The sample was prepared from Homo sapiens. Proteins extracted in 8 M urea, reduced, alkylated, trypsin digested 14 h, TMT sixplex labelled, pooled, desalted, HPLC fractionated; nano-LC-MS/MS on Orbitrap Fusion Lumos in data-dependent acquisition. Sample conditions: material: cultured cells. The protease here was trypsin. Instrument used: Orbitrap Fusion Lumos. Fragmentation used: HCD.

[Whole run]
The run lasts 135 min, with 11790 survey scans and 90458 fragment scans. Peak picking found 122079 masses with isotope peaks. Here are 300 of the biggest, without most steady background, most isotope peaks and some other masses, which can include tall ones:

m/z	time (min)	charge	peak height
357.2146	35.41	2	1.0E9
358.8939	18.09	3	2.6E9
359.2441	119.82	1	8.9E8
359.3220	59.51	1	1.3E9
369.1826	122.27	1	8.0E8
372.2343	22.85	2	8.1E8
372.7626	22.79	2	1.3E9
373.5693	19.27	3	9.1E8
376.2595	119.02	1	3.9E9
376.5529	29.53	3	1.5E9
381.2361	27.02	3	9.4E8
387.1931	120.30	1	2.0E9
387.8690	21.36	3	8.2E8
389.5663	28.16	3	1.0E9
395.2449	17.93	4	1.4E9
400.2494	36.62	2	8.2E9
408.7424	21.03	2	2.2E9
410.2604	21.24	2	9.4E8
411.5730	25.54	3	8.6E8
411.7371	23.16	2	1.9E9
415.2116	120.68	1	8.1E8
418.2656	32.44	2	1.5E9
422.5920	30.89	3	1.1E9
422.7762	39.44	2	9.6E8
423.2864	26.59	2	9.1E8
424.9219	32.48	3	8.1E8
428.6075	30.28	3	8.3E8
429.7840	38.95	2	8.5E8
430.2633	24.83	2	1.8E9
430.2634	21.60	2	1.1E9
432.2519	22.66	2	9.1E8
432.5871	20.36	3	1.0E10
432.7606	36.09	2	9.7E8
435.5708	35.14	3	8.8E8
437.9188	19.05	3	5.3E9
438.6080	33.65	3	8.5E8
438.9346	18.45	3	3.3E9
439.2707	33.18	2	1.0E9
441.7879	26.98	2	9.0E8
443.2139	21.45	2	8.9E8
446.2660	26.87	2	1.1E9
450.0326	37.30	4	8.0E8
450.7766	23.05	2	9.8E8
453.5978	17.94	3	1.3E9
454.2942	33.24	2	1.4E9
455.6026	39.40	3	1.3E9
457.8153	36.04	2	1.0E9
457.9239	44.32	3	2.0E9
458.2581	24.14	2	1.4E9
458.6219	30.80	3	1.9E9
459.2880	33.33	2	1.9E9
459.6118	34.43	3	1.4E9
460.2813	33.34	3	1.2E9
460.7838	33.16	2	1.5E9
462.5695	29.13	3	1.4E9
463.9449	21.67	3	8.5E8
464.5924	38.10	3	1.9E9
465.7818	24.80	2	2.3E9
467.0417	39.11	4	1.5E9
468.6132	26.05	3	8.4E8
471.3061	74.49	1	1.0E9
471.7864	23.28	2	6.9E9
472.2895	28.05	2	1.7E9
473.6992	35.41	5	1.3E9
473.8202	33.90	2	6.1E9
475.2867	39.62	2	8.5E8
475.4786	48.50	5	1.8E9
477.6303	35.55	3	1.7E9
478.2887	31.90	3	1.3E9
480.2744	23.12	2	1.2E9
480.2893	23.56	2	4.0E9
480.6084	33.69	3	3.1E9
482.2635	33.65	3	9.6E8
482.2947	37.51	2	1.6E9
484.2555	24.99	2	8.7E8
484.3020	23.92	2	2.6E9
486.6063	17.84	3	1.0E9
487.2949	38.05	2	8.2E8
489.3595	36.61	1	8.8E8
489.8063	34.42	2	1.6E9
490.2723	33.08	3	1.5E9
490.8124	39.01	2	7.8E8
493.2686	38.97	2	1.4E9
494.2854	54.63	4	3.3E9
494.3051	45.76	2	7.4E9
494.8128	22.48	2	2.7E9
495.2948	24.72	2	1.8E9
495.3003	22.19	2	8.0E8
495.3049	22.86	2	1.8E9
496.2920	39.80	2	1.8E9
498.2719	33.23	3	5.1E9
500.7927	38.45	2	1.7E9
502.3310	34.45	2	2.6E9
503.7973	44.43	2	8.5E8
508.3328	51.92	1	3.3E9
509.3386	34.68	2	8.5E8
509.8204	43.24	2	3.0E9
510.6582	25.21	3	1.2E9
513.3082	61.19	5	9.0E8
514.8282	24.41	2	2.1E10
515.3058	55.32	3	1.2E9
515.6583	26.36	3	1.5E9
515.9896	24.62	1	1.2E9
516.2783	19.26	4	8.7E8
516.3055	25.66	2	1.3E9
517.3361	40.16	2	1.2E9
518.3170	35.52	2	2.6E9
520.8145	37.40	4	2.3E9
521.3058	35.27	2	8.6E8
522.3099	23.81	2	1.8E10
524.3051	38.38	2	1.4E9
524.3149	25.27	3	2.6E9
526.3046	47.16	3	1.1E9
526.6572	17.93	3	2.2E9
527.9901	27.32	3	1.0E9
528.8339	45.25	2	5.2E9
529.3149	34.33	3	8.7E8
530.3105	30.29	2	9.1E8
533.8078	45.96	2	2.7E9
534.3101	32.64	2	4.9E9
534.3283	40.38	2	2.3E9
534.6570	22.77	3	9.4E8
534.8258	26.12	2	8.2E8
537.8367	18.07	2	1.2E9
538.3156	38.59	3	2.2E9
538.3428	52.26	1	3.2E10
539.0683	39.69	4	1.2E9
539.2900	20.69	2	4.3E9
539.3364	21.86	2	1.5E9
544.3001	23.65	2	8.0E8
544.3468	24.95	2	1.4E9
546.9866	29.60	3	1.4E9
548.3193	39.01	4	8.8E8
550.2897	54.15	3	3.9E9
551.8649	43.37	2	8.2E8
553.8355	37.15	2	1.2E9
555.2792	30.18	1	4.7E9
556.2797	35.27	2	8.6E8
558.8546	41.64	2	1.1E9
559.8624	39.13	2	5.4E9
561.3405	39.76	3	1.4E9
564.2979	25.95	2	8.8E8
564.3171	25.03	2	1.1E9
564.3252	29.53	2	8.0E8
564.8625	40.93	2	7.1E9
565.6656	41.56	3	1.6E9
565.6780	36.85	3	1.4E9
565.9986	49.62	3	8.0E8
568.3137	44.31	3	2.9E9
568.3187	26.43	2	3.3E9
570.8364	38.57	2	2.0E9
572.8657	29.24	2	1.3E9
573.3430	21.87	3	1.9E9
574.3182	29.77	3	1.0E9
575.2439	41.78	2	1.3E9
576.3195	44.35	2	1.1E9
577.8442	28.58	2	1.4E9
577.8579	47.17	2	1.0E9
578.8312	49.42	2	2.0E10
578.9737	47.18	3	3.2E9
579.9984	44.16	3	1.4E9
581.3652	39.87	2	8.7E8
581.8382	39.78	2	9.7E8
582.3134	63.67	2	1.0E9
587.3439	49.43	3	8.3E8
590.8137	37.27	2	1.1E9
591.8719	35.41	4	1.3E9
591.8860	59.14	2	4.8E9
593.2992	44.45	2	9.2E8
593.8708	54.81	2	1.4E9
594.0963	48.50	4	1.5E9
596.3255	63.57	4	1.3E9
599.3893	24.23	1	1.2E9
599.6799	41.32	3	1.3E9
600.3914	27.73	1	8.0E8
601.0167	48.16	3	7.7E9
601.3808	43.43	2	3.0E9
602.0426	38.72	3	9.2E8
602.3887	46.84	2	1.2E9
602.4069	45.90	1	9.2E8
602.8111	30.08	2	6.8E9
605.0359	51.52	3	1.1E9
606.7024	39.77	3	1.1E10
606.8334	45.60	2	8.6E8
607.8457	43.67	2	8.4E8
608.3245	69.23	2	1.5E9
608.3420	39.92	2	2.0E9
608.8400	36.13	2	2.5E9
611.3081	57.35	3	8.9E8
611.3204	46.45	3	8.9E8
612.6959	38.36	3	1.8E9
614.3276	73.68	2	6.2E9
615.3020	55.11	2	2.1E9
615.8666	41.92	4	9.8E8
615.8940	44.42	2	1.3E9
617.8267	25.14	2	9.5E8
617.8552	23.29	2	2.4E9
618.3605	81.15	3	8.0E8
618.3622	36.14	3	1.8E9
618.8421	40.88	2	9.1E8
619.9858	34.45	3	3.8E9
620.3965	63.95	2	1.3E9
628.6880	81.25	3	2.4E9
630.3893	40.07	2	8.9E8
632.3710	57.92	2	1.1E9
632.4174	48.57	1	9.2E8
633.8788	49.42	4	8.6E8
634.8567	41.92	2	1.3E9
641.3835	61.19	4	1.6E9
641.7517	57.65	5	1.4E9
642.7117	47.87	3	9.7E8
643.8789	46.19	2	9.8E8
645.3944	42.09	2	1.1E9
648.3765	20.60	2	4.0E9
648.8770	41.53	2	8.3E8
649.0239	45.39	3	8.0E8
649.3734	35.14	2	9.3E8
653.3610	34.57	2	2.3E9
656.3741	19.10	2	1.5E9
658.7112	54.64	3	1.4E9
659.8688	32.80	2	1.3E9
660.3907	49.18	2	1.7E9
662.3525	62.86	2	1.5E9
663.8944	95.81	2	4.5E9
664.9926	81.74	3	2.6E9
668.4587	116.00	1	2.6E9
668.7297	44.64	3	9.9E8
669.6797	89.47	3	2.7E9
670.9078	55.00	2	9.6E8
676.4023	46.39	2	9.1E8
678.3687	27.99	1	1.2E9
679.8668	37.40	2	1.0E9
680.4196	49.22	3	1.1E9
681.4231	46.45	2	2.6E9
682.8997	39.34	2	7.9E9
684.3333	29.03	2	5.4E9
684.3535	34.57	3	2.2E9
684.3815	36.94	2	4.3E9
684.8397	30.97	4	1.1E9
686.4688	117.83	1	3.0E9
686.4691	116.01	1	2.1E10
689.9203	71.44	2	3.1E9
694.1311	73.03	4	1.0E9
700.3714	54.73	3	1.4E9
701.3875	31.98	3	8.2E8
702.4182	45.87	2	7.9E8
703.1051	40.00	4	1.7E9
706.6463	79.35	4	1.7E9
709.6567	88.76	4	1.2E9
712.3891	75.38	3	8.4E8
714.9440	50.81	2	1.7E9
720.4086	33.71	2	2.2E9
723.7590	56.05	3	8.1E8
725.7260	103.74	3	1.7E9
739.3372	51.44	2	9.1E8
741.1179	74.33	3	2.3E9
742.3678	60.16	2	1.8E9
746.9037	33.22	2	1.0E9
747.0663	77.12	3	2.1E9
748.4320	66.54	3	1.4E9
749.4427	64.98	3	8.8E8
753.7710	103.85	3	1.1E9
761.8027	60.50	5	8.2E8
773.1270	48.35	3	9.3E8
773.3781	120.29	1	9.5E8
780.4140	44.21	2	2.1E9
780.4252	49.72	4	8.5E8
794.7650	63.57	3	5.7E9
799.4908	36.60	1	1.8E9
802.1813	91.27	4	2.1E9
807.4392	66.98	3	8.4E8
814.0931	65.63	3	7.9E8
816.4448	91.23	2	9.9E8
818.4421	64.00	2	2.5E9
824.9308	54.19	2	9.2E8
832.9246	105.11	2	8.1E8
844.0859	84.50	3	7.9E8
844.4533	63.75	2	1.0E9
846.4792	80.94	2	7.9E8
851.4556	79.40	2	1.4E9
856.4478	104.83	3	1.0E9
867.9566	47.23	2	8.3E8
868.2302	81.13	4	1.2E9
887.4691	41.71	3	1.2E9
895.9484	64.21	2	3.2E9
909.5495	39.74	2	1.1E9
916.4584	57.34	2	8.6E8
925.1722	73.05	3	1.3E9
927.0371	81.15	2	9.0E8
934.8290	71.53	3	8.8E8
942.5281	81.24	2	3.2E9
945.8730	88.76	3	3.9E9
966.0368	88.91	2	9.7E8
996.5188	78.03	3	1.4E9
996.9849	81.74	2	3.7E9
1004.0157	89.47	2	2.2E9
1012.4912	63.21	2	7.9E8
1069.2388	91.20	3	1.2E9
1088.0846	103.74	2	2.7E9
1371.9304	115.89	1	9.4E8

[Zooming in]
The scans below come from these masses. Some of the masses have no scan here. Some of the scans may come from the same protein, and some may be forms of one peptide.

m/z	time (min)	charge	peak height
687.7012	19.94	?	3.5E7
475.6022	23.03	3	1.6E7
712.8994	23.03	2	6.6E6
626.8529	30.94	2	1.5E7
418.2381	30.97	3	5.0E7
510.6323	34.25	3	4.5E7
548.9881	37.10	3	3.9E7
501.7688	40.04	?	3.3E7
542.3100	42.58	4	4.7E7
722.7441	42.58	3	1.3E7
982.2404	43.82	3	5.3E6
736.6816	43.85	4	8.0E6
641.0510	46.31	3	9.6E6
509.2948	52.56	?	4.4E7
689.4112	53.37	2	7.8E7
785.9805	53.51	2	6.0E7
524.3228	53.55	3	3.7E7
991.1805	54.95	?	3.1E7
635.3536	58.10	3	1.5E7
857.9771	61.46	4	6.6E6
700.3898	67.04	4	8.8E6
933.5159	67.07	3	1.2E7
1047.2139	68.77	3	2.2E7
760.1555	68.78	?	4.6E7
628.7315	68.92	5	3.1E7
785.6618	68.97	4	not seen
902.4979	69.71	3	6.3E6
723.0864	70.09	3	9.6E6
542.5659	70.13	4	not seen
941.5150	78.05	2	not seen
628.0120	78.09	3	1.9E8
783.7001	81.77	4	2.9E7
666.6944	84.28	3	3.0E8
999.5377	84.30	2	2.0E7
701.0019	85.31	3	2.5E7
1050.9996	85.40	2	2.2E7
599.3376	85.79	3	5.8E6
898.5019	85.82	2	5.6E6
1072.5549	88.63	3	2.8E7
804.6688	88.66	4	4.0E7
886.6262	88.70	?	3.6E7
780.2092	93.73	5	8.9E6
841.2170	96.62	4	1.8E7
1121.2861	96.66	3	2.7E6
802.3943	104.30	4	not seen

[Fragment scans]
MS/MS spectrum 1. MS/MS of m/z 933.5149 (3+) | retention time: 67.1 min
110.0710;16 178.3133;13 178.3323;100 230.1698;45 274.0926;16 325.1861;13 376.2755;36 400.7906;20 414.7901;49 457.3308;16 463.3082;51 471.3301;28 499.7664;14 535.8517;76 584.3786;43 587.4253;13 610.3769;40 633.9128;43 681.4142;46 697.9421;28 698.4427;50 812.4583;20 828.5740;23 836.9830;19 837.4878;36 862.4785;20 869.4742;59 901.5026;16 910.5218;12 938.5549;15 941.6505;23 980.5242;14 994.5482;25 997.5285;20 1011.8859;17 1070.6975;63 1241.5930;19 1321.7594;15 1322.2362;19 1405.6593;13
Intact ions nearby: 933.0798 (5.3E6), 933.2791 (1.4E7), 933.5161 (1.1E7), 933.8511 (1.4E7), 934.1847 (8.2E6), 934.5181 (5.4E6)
Match: (+229.16)-K(+229.16)QLIEPVQYDEQGMAFSK(+229.16) (confidence 99%)
Peak labels:
376.2755	y1
463.3082	y2
610.3769	y3
681.4142	y4
812.4583	y5
869.4742	y6
997.5285	y7
1241.5930	y9
587.4253	b1
828.5740	b3
414.7901	b3²⁺
941.6505	b4
471.3301	b4²⁺
1070.6975	b5
535.8517	b5²⁺
584.3786	b6²⁺
633.9128	b7²⁺
697.9421	b8²⁺
836.9830	b10²⁺
901.5026	b11²⁺
325.1861	int(PVQ)
230.1698	tag ion
837.4878	b10²⁺ 13C

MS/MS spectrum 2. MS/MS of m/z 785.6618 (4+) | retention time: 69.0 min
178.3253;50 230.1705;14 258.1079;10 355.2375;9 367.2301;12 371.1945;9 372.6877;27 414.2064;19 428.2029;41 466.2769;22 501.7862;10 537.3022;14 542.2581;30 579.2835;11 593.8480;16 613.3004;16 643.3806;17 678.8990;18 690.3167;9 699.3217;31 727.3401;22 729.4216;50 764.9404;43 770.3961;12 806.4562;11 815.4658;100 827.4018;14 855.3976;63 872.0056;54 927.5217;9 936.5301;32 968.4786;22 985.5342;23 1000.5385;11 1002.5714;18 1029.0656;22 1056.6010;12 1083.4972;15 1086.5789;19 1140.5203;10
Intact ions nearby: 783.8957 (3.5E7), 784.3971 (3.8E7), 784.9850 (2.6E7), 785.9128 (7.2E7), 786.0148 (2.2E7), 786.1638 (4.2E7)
Match: (+229.16)-HMDGGQIDGQEITATAVLAPWPRPPPR (confidence 99%)
Peak labels:
466.2769	y4
1002.5714	y8
501.7862	y8²⁺
537.3022	y9²⁺
593.8480	y10²⁺
643.3806	y11²⁺
678.8990	y12²⁺
729.4216	y13²⁺
764.9404	y14²⁺
815.4658	y15²⁺
872.0056	y16²⁺
936.5301	y17²⁺
1029.0656	y19²⁺
1086.5789	y20²⁺
367.2301	b1
613.3004	b3
727.3401	b5
855.3976	b6
428.2029	b6²⁺
968.4786	b7
1083.4972	b8
542.2581	b8²⁺
1140.5203	b9
699.3217	b11²⁺
985.5342	y8-NH3
806.4562	y15-H2O²⁺
927.5217	y17-H2O²⁺
690.3167	b11-H2O²⁺
827.4018	a6
258.1079	int(QE)
371.1945	int(QEI)
230.1705	tag ion

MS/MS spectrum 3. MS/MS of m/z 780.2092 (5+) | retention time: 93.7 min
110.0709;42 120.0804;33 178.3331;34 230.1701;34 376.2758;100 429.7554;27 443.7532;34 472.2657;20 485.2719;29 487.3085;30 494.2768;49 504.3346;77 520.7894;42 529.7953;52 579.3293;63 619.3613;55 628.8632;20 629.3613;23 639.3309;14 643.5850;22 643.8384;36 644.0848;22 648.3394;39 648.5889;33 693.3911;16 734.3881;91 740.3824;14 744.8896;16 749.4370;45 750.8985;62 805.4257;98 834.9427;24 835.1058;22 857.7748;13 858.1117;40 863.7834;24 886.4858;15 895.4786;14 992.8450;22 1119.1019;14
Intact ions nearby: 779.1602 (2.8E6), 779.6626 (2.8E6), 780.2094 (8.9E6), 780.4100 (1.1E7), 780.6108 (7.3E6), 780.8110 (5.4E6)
Match: (+229.16)-TIFTGHTAVVEDVSWHLLHESLFGSVADDQK(+229.16) (confidence 90%)
Peak labels:
376.2758	y1
504.3346	y2
619.3613	y3
734.3881	y4
805.4257	y5
749.4370	b5
443.7532	b6²⁺
494.2768	b7²⁺
529.7953	b8²⁺
579.3293	b9²⁺
628.8632	b10²⁺
693.3911	b11²⁺
750.8985	b12²⁺
863.7834	b21³⁺
487.3085	y2-NH3
485.2719	b7-H2O²⁺
520.7894	b8-H2O²⁺
834.9427	b14-H2O²⁺
110.0709	imm. H
120.0804	imm. F
230.1701	tag ion
629.3613	b10²⁺ 13C

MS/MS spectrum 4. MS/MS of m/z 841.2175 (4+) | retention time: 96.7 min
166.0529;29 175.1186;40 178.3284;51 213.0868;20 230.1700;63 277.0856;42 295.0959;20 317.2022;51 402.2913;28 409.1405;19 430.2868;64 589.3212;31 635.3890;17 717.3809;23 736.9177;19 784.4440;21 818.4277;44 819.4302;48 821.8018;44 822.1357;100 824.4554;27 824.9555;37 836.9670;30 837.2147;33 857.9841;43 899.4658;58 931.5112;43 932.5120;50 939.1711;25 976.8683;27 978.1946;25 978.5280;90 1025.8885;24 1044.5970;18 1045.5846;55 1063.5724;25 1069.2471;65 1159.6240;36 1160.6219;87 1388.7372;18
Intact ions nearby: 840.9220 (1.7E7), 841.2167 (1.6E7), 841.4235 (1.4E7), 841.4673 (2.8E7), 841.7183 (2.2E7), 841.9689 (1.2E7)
Match: (+229.16)-SLPGAEDYIK(+229.16)DLETK(+229.16)SYESLFIR (confidence 90%)
Peak labels:
175.1186	y1
635.3890	y5
736.9177	y10²⁺
857.9841	y12²⁺
821.8018	y16³⁺
978.1946	y21³⁺
317.2022	b1
430.2868	b2
784.4440	b6
899.4658	b7
824.4554	b11²⁺
402.2913	a2
836.9670	p-NH3⁴⁺
230.1700	tag ion
822.1357	y16³⁺ 13C
824.9555	b11²⁺ 13C
837.2147	p-NH3⁴⁺ 13C
Apparently also in the isolation window: (+229.16)-MLDQTLLDLNEM(+15.99)/2 at m/z 840.92, with y1 166.0529, y2 295.0959, y3 409.1405, b3 589.3212, b4 717.3809, b5 818.4277, b6 931.5112, b7 1044.5970, b8 1159.6240

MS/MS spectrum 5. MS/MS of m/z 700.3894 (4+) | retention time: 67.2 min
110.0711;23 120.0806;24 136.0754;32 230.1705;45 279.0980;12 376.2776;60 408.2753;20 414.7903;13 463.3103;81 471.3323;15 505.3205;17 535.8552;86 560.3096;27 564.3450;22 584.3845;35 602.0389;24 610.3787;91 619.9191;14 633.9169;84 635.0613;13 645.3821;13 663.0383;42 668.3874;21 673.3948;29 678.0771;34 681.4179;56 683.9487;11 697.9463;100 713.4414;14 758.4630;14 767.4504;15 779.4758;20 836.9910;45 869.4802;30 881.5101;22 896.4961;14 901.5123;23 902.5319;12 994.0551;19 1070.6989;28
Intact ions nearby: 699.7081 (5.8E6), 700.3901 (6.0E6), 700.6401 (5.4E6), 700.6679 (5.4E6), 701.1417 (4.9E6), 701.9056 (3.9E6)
Same neutral mass as scan 1, in a different charge state and at about the same time. Recurring here: scan 1's b8²⁺, b10²⁺, b11²⁺, y1, y2, y3, y4 and y6.
Match: (+229.16)-K(+229.16)QLIEPVQYDEQGMAFSK(+229.16) (confidence 99%)
Peak labels:
376.2776	y1
463.3103	y2
610.3787	y3
681.4179	y4
869.4802	y6
414.7903	b3²⁺
471.3323	b4²⁺
1070.6989	b5
535.8552	b5²⁺
584.3845	b6²⁺
633.9169	b7²⁺
697.9463	b8²⁺
779.4758	b9²⁺
836.9910	b10²⁺
901.5123	b11²⁺
994.0551	b13²⁺
279.0980	int(YD)
120.0806	imm. F
136.0754	imm. Y
230.1705	tag ion

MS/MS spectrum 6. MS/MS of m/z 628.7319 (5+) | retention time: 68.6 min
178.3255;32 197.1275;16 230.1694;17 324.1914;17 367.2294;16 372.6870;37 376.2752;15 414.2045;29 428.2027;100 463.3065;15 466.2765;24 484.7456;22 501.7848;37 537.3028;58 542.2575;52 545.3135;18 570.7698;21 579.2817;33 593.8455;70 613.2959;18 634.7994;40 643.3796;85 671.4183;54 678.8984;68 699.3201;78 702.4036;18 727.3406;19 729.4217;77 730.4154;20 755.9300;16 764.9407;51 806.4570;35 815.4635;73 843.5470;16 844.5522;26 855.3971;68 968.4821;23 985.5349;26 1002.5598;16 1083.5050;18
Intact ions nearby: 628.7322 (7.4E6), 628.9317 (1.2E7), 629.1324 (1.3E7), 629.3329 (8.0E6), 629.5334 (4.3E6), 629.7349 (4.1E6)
The same neutral mass as scan 2, at another charge and at about the same time. Shared peaks include that scan's y8²⁺, y9²⁺, y10²⁺, y11²⁺, y12²⁺, y13²⁺, y14²⁺ and y15²⁺.
Match: (+229.16)-HMDGGQIDGQEITATAVLAPWPRPPPR (confidence 99%)
Peak labels:
466.2765	y4
1002.5598	y8
501.7848	y8²⁺
537.3028	y9²⁺
593.8455	y10²⁺
643.3796	y11²⁺
678.8984	y12²⁺
729.4217	y13²⁺
764.9407	y14²⁺
815.4635	y15²⁺
367.2294	b1
613.2959	b3
727.3406	b5
855.3971	b6
428.2027	b6²⁺
968.4821	b7
484.7456	b7²⁺
1083.5050	b8
542.2575	b8²⁺
570.7698	b9²⁺
634.7994	b10²⁺
699.3201	b11²⁺
702.4036	y6-NH3
985.5349	y8-NH3
755.9300	y14-H2O²⁺
806.4570	y15-H2O²⁺
230.1694	tag ion

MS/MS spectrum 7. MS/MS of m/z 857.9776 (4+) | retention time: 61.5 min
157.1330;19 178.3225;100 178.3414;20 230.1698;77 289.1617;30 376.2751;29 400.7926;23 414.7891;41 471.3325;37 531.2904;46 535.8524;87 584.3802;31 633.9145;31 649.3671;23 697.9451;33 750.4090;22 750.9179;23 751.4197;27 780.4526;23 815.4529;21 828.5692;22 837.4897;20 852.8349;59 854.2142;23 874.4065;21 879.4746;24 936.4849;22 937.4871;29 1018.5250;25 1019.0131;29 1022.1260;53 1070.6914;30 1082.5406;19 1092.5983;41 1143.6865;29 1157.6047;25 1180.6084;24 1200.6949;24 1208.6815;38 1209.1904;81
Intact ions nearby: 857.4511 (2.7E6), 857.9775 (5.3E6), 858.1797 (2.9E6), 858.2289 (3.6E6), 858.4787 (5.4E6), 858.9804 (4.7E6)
Compared with scan 5, this peptide measures about 630.35 Da heavier. Shared peaks include scan 5's b3²⁺, b4²⁺, b5, b5²⁺, b6²⁺, b7²⁺, b8²⁺ and y1.
Match: (+229.16)-K(+229.16)QLIEPVQYDEQGMAFSK(+229.16)SEGK(+229.16) (confidence 90%)
Peak labels:
376.2751	y1
649.3671	y4
750.4090	y10²⁺
936.4849	y13²⁺
828.5692	b3
414.7891	b3²⁺
471.3325	b4²⁺
1070.6914	b5
535.8524	b5²⁺
584.3802	b6²⁺
633.9145	b7²⁺
697.9451	b8²⁺
230.1698	tag ion

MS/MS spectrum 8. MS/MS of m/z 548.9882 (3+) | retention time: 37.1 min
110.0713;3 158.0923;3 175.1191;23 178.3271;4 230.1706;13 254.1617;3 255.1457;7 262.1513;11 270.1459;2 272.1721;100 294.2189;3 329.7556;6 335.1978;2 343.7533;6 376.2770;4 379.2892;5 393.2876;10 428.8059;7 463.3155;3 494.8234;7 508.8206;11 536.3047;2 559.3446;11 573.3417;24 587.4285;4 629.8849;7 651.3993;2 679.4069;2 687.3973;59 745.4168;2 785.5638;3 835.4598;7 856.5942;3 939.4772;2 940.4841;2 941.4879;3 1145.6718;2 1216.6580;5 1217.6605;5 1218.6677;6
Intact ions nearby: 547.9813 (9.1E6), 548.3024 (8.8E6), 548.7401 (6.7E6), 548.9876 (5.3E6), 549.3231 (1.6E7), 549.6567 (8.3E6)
Match: (+229.16)-K(+229.16)VVAC(+57.02)ELDPR (confidence 99%)
Peak labels:
175.1191	y1
272.1721	y2
587.4285	b1
294.2189	b1²⁺
343.7533	b2²⁺
785.5638	b3
393.2876	b3²⁺
856.5942	b4
428.8059	b4²⁺
508.8206	b5²⁺
1145.6718	b6
573.3417	b6²⁺
629.8849	b7²⁺
687.3973	b8²⁺
158.0923	y1-NH3
254.1617	y2-H2O
255.1457	y2-NH3
230.1706	tag ion

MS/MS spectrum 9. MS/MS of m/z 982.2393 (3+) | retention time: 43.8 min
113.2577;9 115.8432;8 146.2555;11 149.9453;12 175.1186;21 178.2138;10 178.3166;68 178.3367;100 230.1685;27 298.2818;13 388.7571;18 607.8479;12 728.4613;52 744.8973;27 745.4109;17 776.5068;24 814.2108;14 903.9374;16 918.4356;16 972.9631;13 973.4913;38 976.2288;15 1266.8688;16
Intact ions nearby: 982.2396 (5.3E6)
Match: (+229.16)-GK(+229.16)K(+229.16)PIEDPANDTVDFPK(+229.16)R with an M+1 precursor (confidence 60%)
Peak labels:
175.1186	y1
776.5068	y4
388.7571	y4²⁺
744.8973	y11²⁺
728.4613	b7²⁺
976.2288	p-NH3³⁺
230.1685	tag ion

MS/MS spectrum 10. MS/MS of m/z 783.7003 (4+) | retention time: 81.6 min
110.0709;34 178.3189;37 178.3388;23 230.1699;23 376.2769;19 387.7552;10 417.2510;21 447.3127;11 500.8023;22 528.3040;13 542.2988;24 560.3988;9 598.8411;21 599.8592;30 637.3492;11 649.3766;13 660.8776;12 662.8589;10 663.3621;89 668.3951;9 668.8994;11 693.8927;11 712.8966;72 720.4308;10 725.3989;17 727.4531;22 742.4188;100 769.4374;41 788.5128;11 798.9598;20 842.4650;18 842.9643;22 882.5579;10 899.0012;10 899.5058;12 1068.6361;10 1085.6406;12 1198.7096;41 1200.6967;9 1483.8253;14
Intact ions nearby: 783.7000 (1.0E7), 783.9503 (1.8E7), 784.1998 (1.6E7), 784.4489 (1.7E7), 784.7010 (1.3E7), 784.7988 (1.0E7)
Match: (+229.16)-AVLVDLSGTLHIEDAAVPGAQEALK(+229.16)R (confidence 90%)
Peak labels:
599.8592	y9²⁺
720.4308	y12²⁺
842.4650	y14²⁺
899.0012	y15²⁺
727.4531	b5
1085.6406	b9
668.3951	b11²⁺
769.4374	y13-NH3²⁺
110.0709	imm. H
230.1699	tag ion
668.8994	b11²⁺ 13C
842.9643	y14²⁺ 13C
899.5058	y15²⁺ 13C

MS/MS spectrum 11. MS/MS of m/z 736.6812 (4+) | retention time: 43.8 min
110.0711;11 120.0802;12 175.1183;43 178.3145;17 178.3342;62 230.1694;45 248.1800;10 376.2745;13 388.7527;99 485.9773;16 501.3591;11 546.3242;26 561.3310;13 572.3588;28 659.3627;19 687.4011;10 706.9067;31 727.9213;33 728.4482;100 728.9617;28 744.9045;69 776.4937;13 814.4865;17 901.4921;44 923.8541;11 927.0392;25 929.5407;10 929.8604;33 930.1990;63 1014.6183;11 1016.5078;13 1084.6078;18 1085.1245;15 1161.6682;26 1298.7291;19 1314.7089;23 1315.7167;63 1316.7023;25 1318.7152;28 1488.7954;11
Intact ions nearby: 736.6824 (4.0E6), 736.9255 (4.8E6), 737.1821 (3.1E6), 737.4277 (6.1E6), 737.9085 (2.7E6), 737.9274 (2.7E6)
Match: (+229.16)-GK(+229.16)K(+229.16)PIEDPANDTVDFPK(+229.16)R (confidence 90%)
Peak labels:
175.1183	y1
776.4937	y4
388.7527	y4²⁺
546.3242	y7²⁺
1488.7954	y11
744.9045	y11²⁺
501.3591	b3²⁺
728.4482	b7²⁺
485.9773	b7³⁺
927.0392	b11²⁺
1084.6078	b14²⁺
923.8541	b17³⁺
120.0802	imm. F
230.1694	tag ion

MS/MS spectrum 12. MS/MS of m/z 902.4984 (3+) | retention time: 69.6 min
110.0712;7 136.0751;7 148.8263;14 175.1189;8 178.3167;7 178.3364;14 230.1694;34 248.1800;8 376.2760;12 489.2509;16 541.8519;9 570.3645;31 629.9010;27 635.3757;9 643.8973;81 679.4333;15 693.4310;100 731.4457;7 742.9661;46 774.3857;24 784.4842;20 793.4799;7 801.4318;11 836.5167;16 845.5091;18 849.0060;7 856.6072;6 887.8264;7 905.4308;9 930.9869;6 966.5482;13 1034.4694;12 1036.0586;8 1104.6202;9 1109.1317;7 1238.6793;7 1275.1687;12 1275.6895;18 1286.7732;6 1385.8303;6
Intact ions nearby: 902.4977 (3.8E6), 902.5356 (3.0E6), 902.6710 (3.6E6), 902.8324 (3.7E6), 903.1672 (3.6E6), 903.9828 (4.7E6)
Match: (+229.16)-SGDLGDMEPLK(+229.16)GTTPLMQK(+229.16) (confidence 99%)
Peak labels:
376.2760	y1
635.3757	y3
845.5091	y5
1104.6202	y8
731.4457	y9²⁺
836.5167	y11²⁺
966.5482	y13²⁺
1109.1317	y16²⁺
489.2509	b3
774.3857	b6
905.4308	b7
1034.4694	b8
801.4318	b11²⁺
930.9869	b14²⁺
1036.0586	b16²⁺
230.1694	tag ion

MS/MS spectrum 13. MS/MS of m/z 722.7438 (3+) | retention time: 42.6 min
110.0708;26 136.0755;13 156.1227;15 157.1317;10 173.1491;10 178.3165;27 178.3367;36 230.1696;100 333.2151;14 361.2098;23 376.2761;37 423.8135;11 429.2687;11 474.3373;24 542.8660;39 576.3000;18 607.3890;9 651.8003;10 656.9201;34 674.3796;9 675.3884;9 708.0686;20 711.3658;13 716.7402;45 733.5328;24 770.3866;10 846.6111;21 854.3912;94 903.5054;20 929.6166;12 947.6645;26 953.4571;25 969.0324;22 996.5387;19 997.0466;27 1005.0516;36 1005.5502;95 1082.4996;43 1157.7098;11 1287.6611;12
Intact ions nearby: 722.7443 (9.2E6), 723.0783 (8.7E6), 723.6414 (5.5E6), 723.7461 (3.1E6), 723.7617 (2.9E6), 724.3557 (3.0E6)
Match: (+229.16)-MTNYDVEHTIK(+229.16)K(+229.16) (confidence 99%)
Peak labels:
376.2761	y1
733.5328	y2
846.6111	y3
423.8135	y3²⁺
947.6645	y4
474.3373	y4²⁺
542.8660	y5²⁺
607.3890	y6²⁺
656.9201	y7²⁺
903.5054	y11²⁺
361.2098	b1
576.3000	b3
854.3912	b5
953.4571	b6
1082.4996	b7
651.8003	b9-H2O²⁺
333.2151	a1
716.7402	p-H2O³⁺
110.0708	imm. H
136.0755	imm. Y
230.1696	tag ion

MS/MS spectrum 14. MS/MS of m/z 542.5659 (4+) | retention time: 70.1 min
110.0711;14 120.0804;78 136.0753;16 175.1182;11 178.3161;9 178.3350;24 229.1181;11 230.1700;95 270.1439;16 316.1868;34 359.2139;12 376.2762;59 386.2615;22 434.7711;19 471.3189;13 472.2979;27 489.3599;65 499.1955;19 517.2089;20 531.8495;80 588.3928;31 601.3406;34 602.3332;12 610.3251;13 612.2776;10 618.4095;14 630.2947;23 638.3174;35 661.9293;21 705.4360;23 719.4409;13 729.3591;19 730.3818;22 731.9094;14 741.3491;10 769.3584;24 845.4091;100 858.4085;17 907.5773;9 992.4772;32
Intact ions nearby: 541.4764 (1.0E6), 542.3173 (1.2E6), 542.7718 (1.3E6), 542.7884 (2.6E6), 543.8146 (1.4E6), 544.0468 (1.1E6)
Match: (+229.16)-ELEEDFIK(+229.16)SELK(+229.16) (confidence 99%)
Peak labels:
376.2762	y1
489.3599	y2
618.4095	y3
705.4360	y4
531.8495	y5²⁺
588.3928	y6²⁺
661.9293	y7²⁺
719.4409	y8²⁺
359.2139	b1
472.2979	b2
601.3406	b3
730.3818	b4
845.4091	b5
992.4772	b6
731.9094	b8²⁺
120.0804	imm. F
230.1700	tag ion

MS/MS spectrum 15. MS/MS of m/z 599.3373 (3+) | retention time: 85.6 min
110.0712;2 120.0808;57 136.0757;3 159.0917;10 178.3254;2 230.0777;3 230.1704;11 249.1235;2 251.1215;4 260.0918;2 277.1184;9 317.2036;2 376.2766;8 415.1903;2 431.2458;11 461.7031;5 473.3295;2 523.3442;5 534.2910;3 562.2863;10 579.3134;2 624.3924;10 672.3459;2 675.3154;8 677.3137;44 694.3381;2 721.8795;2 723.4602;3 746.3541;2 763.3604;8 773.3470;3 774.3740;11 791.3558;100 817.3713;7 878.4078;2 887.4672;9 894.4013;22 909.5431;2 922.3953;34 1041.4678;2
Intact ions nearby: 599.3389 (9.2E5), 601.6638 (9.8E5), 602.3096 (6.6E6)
Match: (+229.16)-DDGSAVIWVTFK(+229.16) (confidence 99%)
Peak labels:
376.2766	y1
523.3442	y2
624.3924	y3
723.4602	y4
909.5431	y5
675.3154	b5
887.4672	b7
317.2036	a1
120.0808	imm. F
159.0917	imm. W
230.1704	tag ion

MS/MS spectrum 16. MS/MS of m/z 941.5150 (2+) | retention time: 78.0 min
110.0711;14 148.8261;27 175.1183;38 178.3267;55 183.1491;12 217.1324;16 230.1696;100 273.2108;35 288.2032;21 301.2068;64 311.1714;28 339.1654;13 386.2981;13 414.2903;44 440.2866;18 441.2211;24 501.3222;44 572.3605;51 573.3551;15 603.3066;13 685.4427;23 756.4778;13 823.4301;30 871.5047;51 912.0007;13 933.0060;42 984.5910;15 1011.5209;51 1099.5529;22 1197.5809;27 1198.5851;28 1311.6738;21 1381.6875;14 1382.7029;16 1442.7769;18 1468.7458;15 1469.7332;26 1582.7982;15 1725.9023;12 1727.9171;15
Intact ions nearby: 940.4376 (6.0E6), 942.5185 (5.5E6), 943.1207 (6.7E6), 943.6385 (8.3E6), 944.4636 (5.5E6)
Match: (+229.16)-ALSAIADLLTNEHER (confidence 99%)
Peak labels:
175.1183	y1
441.2211	y3
1011.5209	y8
1197.5809	y10
1468.7458	y13
301.2068	b1
414.2903	b2
501.3222	b3
572.3605	b4
685.4427	b5
756.4778	b6
871.5047	b7
984.5910	b8
273.2108	a1
386.2981	a2
933.0060	p-NH3²⁺
110.0711	imm. H
230.1696	tag ion
1198.5851	y10 13C

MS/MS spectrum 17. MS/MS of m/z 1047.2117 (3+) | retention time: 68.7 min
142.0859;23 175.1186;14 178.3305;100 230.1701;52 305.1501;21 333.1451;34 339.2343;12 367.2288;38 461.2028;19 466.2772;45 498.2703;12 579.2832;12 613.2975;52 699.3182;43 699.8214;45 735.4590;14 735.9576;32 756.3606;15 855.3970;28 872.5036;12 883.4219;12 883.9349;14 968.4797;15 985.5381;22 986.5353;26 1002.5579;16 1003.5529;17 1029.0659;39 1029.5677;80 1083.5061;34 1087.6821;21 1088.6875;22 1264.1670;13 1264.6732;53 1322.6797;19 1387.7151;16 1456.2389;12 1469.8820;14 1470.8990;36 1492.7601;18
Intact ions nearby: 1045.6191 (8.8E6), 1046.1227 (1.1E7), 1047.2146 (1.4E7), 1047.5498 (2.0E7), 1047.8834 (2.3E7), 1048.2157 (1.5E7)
The same neutral mass as scan 2, in a different charge state and at about the same time. Recurring here: scan 2's b3, b6, b7, b8, b11²⁺, y4, y8 and y19²⁺.
Match: (+229.16)-HMDGGQIDGQEITATAVLAPWPRPPPR (confidence 90%)
Peak labels:
175.1186	y1
466.2772	y4
1002.5579	y8
1029.0659	y19²⁺
1264.1670	y24²⁺
367.2288	b1
498.2703	b2
613.2975	b3
855.3970	b6
968.4797	b7
1083.5061	b8
699.3182	b11²⁺
985.5381	y8-NH3
883.4219	b15-H2O²⁺
339.2343	a1
230.1701	tag ion
699.8214	b11²⁺ 13C
986.5353	y8-NH3 13C
1003.5529	y8 13C
1029.5677	y19²⁺ 13C

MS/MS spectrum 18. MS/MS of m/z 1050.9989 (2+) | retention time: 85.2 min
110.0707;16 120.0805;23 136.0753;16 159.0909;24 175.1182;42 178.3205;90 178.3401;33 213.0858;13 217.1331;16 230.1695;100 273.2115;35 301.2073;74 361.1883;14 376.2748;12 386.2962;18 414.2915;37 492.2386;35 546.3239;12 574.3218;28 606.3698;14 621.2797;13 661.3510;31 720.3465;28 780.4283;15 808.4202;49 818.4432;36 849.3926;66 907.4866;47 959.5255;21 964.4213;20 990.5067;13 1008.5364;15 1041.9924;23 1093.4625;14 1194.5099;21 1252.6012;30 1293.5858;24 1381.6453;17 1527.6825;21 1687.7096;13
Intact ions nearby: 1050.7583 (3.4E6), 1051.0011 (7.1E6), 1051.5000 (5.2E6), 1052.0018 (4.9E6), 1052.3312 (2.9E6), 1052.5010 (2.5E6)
Match: (+229.16)-ALC(+57.02)SFVTEDEVEWMR (confidence 99%)
Peak labels:
175.1182	y1
492.2386	y3
621.2797	y4
720.3465	y5
849.3926	y6
964.4213	y7
1093.4625	y8
1194.5099	y9
1293.5858	y10
1527.6825	y12
1687.7096	y13
301.2073	b1
414.2915	b2
574.3218	b3
661.3510	b4
808.4202	b5
907.4866	b6
1008.5364	b7
1252.6012	b9
1381.6453	b10
273.2115	a1
386.2962	a2
546.3239	a3
780.4283	a5
1041.9924	p-H2O²⁺
120.0805	imm. F
159.0909	imm. W
230.1695	tag ion

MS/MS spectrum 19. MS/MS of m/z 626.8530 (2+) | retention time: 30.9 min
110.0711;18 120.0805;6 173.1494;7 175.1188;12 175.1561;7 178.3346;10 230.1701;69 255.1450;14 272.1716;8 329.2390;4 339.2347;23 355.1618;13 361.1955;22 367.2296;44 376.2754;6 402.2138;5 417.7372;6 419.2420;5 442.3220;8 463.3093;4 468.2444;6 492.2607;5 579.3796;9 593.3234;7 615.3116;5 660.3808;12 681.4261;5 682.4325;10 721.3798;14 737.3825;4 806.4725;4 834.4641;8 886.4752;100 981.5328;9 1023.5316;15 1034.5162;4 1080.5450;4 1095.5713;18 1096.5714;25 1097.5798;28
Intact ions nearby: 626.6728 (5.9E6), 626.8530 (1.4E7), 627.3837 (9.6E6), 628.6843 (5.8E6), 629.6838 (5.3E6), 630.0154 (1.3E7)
Match: (+229.16)-HPEQIFPR (confidence 99%)
Peak labels:
175.1188	y1
272.1716	y2
419.2420	y3
660.3808	y5
886.4752	y7
367.2296	b1
593.3234	b3
721.3798	b4
361.1955	b4²⁺
834.4641	b5
417.7372	b5²⁺
981.5328	b6
255.1450	y2-NH3
402.2138	y3-NH3
339.2347	a1
806.4725	a5
355.1618	int(PEQ)
468.2444	int(PEQI)
615.3116	int(PEQIF)
110.0711	imm. H
120.0805	imm. F
230.1701	tag ion

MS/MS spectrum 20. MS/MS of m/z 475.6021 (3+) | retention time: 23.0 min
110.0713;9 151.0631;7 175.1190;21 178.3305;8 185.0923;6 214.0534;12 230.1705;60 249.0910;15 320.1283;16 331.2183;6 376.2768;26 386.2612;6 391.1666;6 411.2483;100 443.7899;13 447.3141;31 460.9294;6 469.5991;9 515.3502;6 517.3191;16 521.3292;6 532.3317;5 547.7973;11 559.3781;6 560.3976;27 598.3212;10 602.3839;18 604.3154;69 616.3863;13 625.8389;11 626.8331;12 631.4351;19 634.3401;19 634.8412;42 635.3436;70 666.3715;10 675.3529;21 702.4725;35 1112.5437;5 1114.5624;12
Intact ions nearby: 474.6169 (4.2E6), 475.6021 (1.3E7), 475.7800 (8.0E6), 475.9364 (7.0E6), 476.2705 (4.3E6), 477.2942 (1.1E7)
Match: (+229.16)-TTGDAMSK(+229.16)R (confidence 95%)
Peak labels:
175.1190	y1
411.2483	y5²⁺
547.7973	y8²⁺
331.2183	b1
604.3154	b4
675.3529	b5
515.3502	y2-NH3
602.3839	y3-NH3
469.5991	p-H2O³⁺
230.1705	tag ion

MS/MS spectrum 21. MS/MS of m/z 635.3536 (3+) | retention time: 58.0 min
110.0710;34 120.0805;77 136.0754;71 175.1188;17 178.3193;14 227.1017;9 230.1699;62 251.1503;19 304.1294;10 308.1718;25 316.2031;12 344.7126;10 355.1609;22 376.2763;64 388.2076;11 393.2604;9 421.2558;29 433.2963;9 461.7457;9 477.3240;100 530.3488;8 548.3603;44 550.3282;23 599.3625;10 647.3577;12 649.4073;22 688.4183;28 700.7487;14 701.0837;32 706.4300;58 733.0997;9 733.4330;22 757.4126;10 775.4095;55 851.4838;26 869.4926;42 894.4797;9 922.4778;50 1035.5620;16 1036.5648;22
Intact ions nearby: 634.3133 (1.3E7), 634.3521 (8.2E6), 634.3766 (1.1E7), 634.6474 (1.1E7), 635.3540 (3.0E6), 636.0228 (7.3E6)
Match: LHGLPEQFLYGTATK(+229.16) (confidence 99%)
Peak labels:
376.2763	y1
477.3240	y2
548.3603	y3
649.4073	y4
706.4300	y5
869.4926	y6
251.1503	b2
308.1718	b3
421.2558	b4
647.3577	b6
775.4095	b7
388.2076	b7²⁺
922.4778	b8
461.7457	b8²⁺
1035.5620	b9
530.3488	y3-H2O
316.2031	y4-H2O²⁺
688.4183	y5-H2O
344.7126	y5-H2O²⁺
851.4838	y6-H2O
393.2604	a4
894.4797	a8
227.1017	int(PE)
355.1609	int(PEQ)
110.0710	imm. H
120.0805	imm. F
136.0754	imm. Y
230.1699	tag ion

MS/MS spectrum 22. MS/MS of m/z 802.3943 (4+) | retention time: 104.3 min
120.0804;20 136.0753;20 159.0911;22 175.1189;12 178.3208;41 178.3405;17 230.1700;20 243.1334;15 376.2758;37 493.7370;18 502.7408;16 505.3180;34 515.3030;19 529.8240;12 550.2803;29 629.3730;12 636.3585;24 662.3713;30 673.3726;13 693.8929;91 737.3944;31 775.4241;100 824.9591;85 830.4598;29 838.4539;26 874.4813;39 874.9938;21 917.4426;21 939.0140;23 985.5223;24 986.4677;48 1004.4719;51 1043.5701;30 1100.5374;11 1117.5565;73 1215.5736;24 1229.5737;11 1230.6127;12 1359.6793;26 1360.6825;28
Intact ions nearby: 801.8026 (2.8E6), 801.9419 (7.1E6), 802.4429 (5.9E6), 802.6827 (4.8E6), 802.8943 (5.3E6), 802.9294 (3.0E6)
Match: (+229.16)-GLDFPAVNWVLQFDC(+57.02)PEDANTYIHR (confidence 90%)
Peak labels:
175.1189	y1
1215.5736	y10
515.3030	b3
662.3713	b4
830.4598	b6
1043.5701	b8
120.0804	imm. F
136.0753	imm. Y
159.0911	imm. W
230.1700	tag ion

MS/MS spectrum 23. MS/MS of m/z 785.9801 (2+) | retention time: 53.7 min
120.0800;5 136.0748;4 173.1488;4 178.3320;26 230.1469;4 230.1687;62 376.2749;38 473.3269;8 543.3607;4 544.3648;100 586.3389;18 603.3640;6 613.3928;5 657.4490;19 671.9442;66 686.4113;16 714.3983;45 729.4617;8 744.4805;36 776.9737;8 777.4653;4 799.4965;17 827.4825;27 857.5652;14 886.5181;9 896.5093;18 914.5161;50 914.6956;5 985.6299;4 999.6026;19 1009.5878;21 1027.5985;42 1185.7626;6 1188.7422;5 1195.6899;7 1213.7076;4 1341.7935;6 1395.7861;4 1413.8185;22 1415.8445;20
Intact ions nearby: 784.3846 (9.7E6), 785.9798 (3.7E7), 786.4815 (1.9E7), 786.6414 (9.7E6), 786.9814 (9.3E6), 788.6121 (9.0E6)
Match: (+42.01)-ADK(+229.16)QISLPAK(+229.16) (confidence 99%)
Peak labels:
376.2749	y1
544.3648	y3
657.4490	y4
744.4805	y5
857.5652	y6
985.6299	y7
671.9442	y8²⁺
729.4617	y9²⁺
586.3389	b3
714.3983	b4
827.4825	b5
914.5161	b6
1027.5985	b7
1195.6899	b9
896.5093	b6-H2O
1009.5878	b7-H2O
886.5181	a6
999.6026	a7
776.9737	p-H2O²⁺
777.4653	p-NH3²⁺
230.1687	tag ion

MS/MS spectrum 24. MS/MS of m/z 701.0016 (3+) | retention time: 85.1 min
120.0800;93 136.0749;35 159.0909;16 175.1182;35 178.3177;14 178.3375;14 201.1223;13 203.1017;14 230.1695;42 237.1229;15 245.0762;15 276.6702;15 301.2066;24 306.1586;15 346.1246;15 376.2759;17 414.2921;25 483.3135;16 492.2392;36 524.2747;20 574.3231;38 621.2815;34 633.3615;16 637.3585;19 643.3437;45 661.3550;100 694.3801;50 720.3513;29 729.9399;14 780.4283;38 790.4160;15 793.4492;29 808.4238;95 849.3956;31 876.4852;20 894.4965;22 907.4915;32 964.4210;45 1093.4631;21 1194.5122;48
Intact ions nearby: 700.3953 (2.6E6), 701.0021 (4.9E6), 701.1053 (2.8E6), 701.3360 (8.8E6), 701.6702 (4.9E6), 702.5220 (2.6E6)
The same neutral mass as scan 18, in a different charge state and at about the same time. Recurring here: that scan's y1, y3, y4, y5, y6, y7, y8 and y9.
Match: (+229.16)-ALC(+57.02)SFVTEDEVEWMR (confidence 99%)
Peak labels:
175.1182	y1
306.1586	y2
492.2392	y3
621.2815	y4
720.3513	y5
849.3956	y6
964.4210	y7
1093.4631	y8
1194.5122	y9
301.2066	b1
414.2921	b2
574.3231	b3
661.3550	b4
808.4238	b5
907.4915	b6
643.3437	b4-H2O
790.4160	b5-H2O
633.3615	a4
780.4283	a5
201.1223	int(VT)
245.0762	int(ED)
346.1246	int(TED)
120.0800	imm. F
159.0909	imm. W
230.1695	tag ion

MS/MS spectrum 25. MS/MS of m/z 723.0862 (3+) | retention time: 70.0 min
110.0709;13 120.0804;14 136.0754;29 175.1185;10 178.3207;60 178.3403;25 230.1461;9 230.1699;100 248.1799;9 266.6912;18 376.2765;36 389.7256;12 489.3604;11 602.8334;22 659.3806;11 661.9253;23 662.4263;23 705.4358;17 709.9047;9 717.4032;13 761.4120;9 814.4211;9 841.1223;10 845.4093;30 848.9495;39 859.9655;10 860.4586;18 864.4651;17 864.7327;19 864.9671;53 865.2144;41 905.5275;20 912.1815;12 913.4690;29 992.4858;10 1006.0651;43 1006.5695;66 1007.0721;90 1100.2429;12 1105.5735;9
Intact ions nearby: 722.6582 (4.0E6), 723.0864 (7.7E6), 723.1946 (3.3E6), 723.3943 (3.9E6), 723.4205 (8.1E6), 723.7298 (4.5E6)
Same neutral mass as scan 14, in a different charge state and at about the same time. Shared peaks include that scan's b5, b6, y1, y2, y4 and y7²⁺.
Match: (+229.16)-ELEEDFIK(+229.16)SELK(+229.16) (confidence 99%)
Peak labels:
376.2765	y1
489.3604	y2
705.4358	y4
661.9253	y7²⁺
845.4093	b5
992.4858	b6
1105.5735	b7
120.0804	imm. F
230.1699	tag ion
662.4263	y7²⁺ 13C

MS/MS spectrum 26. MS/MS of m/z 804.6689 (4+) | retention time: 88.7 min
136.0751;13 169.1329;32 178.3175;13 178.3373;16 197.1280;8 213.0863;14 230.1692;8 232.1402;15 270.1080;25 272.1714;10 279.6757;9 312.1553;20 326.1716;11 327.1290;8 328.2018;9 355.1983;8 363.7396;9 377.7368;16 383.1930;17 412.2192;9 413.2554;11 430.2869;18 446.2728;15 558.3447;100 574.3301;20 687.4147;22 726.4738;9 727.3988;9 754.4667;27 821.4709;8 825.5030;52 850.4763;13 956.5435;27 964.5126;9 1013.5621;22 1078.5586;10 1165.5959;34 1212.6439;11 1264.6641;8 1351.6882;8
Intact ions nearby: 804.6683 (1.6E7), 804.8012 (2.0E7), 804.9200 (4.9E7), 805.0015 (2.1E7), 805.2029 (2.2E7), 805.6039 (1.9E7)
Match: (+229.16)-TVQPVAMGPDGLPVDASSVSNNYIQTLGR (confidence 99%)
Peak labels:
232.1402	y2
446.2728	y4
574.3301	y5
687.4147	y6
850.4763	y7
964.5126	y8
1078.5586	y9
1165.5959	y10
1264.6641	y11
1351.6882	y12
430.2869	b2
558.3447	b3
754.4667	b5
825.5030	b6
956.5435	b7
1013.5621	b8
328.2018	y3-NH3
726.4738	a5
169.1329	int(PV-CO)
197.1280	int(PV)
213.0863	int(PD)
270.1080	int(GPD)
312.1553	int(PVD)
327.1290	int(GPDG)
383.1930	int(PDGL)
136.0751	imm. Y
230.1692	tag ion

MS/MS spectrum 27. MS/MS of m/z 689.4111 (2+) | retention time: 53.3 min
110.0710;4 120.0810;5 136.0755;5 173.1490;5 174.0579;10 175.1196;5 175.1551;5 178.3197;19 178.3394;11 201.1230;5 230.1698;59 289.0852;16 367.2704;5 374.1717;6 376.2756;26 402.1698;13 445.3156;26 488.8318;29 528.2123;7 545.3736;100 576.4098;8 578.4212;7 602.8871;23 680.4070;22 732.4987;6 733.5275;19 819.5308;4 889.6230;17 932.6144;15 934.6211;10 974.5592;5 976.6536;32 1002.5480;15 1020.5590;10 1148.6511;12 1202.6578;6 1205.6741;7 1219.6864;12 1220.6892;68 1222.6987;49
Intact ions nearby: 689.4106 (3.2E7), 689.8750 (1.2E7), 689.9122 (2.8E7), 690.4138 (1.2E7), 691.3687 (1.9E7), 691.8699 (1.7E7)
Match: (+42.01)-MDLSGVK(+229.16)K(+229.16) (confidence 99%)
Peak labels:
376.2756	y1
733.5275	y2
889.6230	y4
445.3156	y4²⁺
976.6536	y5
488.8318	y5²⁺
545.3736	y6²⁺
602.8871	y7²⁺
174.0579	b1
289.0852	b2
402.1698	b3
1002.5480	b7
528.2123	b5-H2O
374.1717	a3
974.5592	a7
680.4070	p-H2O²⁺
201.1230	int(LS)
230.1698	tag ion

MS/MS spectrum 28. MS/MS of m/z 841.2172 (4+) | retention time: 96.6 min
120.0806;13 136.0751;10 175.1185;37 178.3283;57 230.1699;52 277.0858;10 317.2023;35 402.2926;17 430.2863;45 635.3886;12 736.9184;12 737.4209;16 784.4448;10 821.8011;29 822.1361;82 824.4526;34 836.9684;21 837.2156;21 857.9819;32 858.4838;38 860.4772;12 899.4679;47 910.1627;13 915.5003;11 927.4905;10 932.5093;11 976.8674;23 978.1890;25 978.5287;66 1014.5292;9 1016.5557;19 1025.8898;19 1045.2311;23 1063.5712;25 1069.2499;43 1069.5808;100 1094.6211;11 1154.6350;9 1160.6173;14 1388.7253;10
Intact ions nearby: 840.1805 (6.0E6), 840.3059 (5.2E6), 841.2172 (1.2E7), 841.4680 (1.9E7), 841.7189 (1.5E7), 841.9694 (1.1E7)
The same precursor as scan 4 and at about the same time. The peaks in common include that scan's b7, b11²⁺, y1, y5, y10²⁺, y12²⁺, y16³⁺ and y21³⁺.
Match: (+229.16)-SLPGAEDYIK(+229.16)DLETK(+229.16)SYESLFIR (confidence 99%)
Peak labels:
175.1185	y1
635.3886	y5
927.4905	y7
1014.5292	y8
736.9184	y10²⁺
857.9819	y12²⁺
915.5003	y13²⁺
821.8011	y16³⁺
978.1890	y21³⁺
317.2023	b1
430.2863	b2
784.4448	b6
899.4679	b7
824.4526	b11²⁺
402.2926	a2
836.9684	p-NH3⁴⁺
120.0806	imm. F
136.0751	imm. Y
230.1699	tag ion
737.4209	y10²⁺ 13C
822.1361	y16³⁺ 13C
837.2156	p-NH3⁴⁺ 13C
858.4838	y12²⁺ 13C
978.5287	y21³⁺ 13C

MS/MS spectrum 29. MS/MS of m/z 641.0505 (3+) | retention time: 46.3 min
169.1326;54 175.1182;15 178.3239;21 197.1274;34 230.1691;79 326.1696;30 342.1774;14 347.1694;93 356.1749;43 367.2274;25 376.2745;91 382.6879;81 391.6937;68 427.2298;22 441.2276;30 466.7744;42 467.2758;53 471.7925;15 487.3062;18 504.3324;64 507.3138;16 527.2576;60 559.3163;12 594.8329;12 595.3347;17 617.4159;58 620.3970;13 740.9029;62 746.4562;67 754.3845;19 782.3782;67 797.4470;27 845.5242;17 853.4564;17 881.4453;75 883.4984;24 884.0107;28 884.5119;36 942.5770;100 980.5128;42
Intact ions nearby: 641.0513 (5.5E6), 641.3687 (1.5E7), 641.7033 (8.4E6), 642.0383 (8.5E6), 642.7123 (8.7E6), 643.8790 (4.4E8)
Match: (+229.16)-K(+229.16)ETDNAAIIMK(+229.16) (confidence 90%)
Peak labels:
376.2745	y1
507.3138	y2
620.3970	y3
466.7744	b4²⁺
559.3163	b6²⁺
594.8329	b7²⁺
230.1691	tag ion
595.3347	b7²⁺ 13C

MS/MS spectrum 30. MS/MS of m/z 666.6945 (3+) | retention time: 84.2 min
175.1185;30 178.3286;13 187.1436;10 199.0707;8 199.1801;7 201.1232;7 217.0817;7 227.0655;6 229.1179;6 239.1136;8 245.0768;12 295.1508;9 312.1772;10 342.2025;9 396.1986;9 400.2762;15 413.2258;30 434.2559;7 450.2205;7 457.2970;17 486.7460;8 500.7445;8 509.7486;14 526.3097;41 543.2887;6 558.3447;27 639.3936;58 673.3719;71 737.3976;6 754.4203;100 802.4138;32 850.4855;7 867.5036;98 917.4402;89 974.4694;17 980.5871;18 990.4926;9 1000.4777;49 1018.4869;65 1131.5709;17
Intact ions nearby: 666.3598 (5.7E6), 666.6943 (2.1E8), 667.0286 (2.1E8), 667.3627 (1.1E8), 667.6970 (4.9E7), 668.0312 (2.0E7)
Match: (+229.16)-GLGTDEDTIIDIITHR (confidence 99%)
Peak labels:
175.1185	y1
312.1772	y2
413.2258	y3
526.3097	y4
639.3936	y5
754.4203	y6
867.5036	y7
434.2559	y7²⁺
980.5871	y8
400.2762	b2
457.2970	b3
558.3447	b4
673.3719	b5
802.4138	b6
917.4402	b7
1018.4869	b8
1131.5709	b9
295.1508	y2-NH3
396.1986	y3-NH3
737.3976	y6-NH3
850.4855	y7-NH3
1000.4777	b8-H2O
990.4926	a8
199.0707	int(TD-H2O)
201.1232	int(ID-CO)
217.0817	int(TD)
227.0655	int(DE-H2O)
229.1179	int(ID)
239.1136	int(TH)
245.0768	int(DE)
342.2025	int(IID)

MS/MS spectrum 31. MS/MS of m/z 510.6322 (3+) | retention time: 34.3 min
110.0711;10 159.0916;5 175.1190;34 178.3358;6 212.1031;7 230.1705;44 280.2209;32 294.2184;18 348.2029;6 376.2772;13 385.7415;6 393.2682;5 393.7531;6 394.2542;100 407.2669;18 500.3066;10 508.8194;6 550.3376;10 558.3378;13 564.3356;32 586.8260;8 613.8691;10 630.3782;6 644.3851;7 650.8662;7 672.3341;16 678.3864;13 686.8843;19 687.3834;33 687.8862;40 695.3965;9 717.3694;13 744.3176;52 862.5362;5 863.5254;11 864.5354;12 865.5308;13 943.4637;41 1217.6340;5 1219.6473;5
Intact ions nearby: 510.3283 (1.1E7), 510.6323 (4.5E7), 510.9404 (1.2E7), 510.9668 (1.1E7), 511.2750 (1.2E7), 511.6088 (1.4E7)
Match: (+229.16)-K(+229.16)PEWQVER (confidence 99%)
Peak labels:
175.1190	y1
717.3694	y5
943.4637	y7
294.2184	b1²⁺
407.2669	b3²⁺
500.3066	b4²⁺
564.3356	b5²⁺
613.8691	b6²⁺
678.3864	b7²⁺
159.0916	imm. W
230.1705	tag ion

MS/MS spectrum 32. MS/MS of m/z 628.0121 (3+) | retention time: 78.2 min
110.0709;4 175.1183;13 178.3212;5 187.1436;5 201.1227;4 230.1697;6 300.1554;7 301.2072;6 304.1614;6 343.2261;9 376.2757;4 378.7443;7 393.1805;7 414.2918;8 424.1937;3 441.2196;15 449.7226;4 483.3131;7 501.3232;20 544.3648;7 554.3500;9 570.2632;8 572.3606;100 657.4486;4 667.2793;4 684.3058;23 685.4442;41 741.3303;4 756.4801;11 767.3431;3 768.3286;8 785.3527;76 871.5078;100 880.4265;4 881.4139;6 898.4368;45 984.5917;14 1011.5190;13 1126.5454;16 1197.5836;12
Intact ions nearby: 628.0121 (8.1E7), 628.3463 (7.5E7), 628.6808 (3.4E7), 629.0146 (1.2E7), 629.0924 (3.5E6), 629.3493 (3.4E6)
The same neutral mass as scan 16, in a different charge state and at about the same time. The peaks in common include that scan's b5, b6, b7, b8, y1, y3, y8 and y10.
Match: (+229.16)-ALSAIADLLTNEHER (confidence 99%)
Peak labels:
175.1183	y1
304.1614	y2
441.2196	y3
570.2632	y4
684.3058	y5
785.3527	y6
393.1805	y6²⁺
898.4368	y7
449.7226	y7²⁺
1011.5190	y8
1126.5454	y9
1197.5836	y10
301.2072	b1
414.2918	b2
501.3232	b3
572.3606	b4
685.4442	b5
756.4801	b6
871.5078	b7
984.5917	b8
424.1937	y3-NH3
667.2793	y5-NH3
767.3431	y6-H2O
768.3286	y6-NH3
880.4265	y7-H2O
881.4139	y7-NH3
483.3131	b3-H2O
554.3500	b4-H2O
544.3648	a4
657.4486	a5
201.1227	int(LS)
300.1554	int(IAD)
110.0709	imm. H
230.1697	tag ion

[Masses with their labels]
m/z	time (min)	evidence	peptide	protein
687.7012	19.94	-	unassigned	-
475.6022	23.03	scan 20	(+229.16)-TTGDAMSK(+229.16)R	COTL1
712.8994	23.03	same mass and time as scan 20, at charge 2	(+229.16)-TTGDAMSK(+229.16)R	COTL1
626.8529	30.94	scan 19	(+229.16)-HPEQIFPR	MRPS9
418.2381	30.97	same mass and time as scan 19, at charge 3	(+229.16)-HPEQIFPR	MRPS9
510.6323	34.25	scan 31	(+229.16)-K(+229.16)PEWQVER	DDX10
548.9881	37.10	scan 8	(+229.16)-K(+229.16)VVAC(+57.02)ELDPR	DIMT1
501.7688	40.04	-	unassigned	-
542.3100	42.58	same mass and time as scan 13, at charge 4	(+229.16)-MTNYDVEHTIK(+229.16)K(+229.16)	ANXA6
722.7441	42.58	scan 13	(+229.16)-MTNYDVEHTIK(+229.16)K(+229.16)	ANXA6
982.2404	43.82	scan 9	(+229.16)-GK(+229.16)K(+229.16)PIEDPANDTVDFPK(+229.16)R with an M+1 precursor (uncertain)	CTNND1, if the peptide is right
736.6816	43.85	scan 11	(+229.16)-GK(+229.16)K(+229.16)PIEDPANDTVDFPK(+229.16)R	CTNND1
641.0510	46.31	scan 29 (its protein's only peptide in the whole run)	(+229.16)-K(+229.16)ETDNAAIIMK(+229.16)	GMFG (rests on one peptide)
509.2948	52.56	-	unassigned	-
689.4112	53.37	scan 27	(+42.01)-MDLSGVK(+229.16)K(+229.16)	RNPS1
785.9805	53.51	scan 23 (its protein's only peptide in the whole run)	(+42.01)-ADK(+229.16)QISLPAK(+229.16)	SLC25A22 (rests on one peptide)
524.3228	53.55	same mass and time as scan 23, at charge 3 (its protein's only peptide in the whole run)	(+42.01)-ADK(+229.16)QISLPAK(+229.16)	SLC25A22 (rests on one peptide)
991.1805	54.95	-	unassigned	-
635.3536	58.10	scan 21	LHGLPEQFLYGTATK(+229.16)	TOP2B
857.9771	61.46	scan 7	(+229.16)-K(+229.16)QLIEPVQYDEQGMAFSK(+229.16)SEGK(+229.16)	MRPS9
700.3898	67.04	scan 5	(+229.16)-K(+229.16)QLIEPVQYDEQGMAFSK(+229.16)	MRPS9
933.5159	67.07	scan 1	(+229.16)-K(+229.16)QLIEPVQYDEQGMAFSK(+229.16)	MRPS9
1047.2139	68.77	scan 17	(+229.16)-HMDGGQIDGQEITATAVLAPWPRPPPR	RNPS1
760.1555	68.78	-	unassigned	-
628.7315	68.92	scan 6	(+229.16)-HMDGGQIDGQEITATAVLAPWPRPPPR	RNPS1
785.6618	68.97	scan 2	(+229.16)-HMDGGQIDGQEITATAVLAPWPRPPPR	RNPS1
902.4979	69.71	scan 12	(+229.16)-SGDLGDMEPLK(+229.16)GTTPLMQK(+229.16)	a variant or close relative of CTNND1
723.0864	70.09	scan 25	(+229.16)-ELEEDFIK(+229.16)SELK(+229.16)	COTL1
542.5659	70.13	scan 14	(+229.16)-ELEEDFIK(+229.16)SELK(+229.16)	COTL1
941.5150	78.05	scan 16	(+229.16)-ALSAIADLLTNEHER	CTNND1
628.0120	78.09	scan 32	(+229.16)-ALSAIADLLTNEHER	CTNND1
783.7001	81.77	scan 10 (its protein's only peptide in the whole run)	(+229.16)-AVLVDLSGTLHIEDAAVPGAQEALK(+229.16)R	HDHD2 (rests on one peptide)
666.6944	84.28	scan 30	(+229.16)-GLGTDEDTIIDIITHR	ANXA6
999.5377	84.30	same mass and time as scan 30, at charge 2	(+229.16)-GLGTDEDTIIDIITHR	ANXA6
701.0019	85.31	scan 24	(+229.16)-ALC(+57.02)SFVTEDEVEWMR	MRPS9
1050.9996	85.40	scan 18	(+229.16)-ALC(+57.02)SFVTEDEVEWMR	MRPS9
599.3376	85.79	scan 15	(+229.16)-DDGSAVIWVTFK(+229.16)	COTL1
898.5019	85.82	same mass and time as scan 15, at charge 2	(+229.16)-DDGSAVIWVTFK(+229.16)	COTL1
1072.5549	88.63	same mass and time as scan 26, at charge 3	(+229.16)-TVQPVAMGPDGLPVDASSVSNNYIQTLGR	CTNND1
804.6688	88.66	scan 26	(+229.16)-TVQPVAMGPDGLPVDASSVSNNYIQTLGR	CTNND1
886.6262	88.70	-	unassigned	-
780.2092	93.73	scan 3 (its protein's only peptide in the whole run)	(+229.16)-TIFTGHTAVVEDVSWHLLHESLFGSVADDQK(+229.16)	RBBP4 (rests on one peptide)
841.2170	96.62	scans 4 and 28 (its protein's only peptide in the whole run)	(+229.16)-SLPGAEDYIK(+229.16)DLETK(+229.16)SYESLFIR	CRTAP (rests on one peptide)
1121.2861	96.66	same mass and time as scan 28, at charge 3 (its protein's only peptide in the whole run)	(+229.16)-SLPGAEDYIK(+229.16)DLETK(+229.16)SYESLFIR	CRTAP (rests on one peptide)
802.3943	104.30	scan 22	(+229.16)-GLDFPAVNWVLQFDC(+57.02)PEDANTYIHR	DDX10

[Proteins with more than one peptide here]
- Scans 1, 5, 7, 18, 19 and 24: 4 peptides of Small ribosomal subunit protein uS9m (MRPS9, P82933). These scans cover residues 127-134, 254-275 and 351-365 of its 396 residues.
- Scans 2, 6, 17 and 27: 2 peptides of RNA-binding protein with serine-rich domain 1 (RNPS1, Q15287). These scans cover residues 1-8 and 222-248 of its 305 residues.
- Scans 11, 12, 16, 26 and 32: 4 peptides of Catenin delta-1 (CTNND1, O60716) or of its close relatives. Scan 9 may belong here too.
- Scans 13 and 30: 2 peptides of Annexin A6 (ANXA6, P08133). These scans cover residues 378-393 and 569-580 of its 673 residues.
- Scans 14, 15, 20 and 25: 3 peptides of Coactosin-like protein (COTL1, Q14019). These scans cover residues 19-30, 65-73 and 119-130 of its 142 residues.
- Scans 22 and 31: 2 peptides of Probable ATP-dependent RNA helicase DDX10 (DDX10, Q13206). These scans cover residues 43-50 and 378-402 of its 875 residues.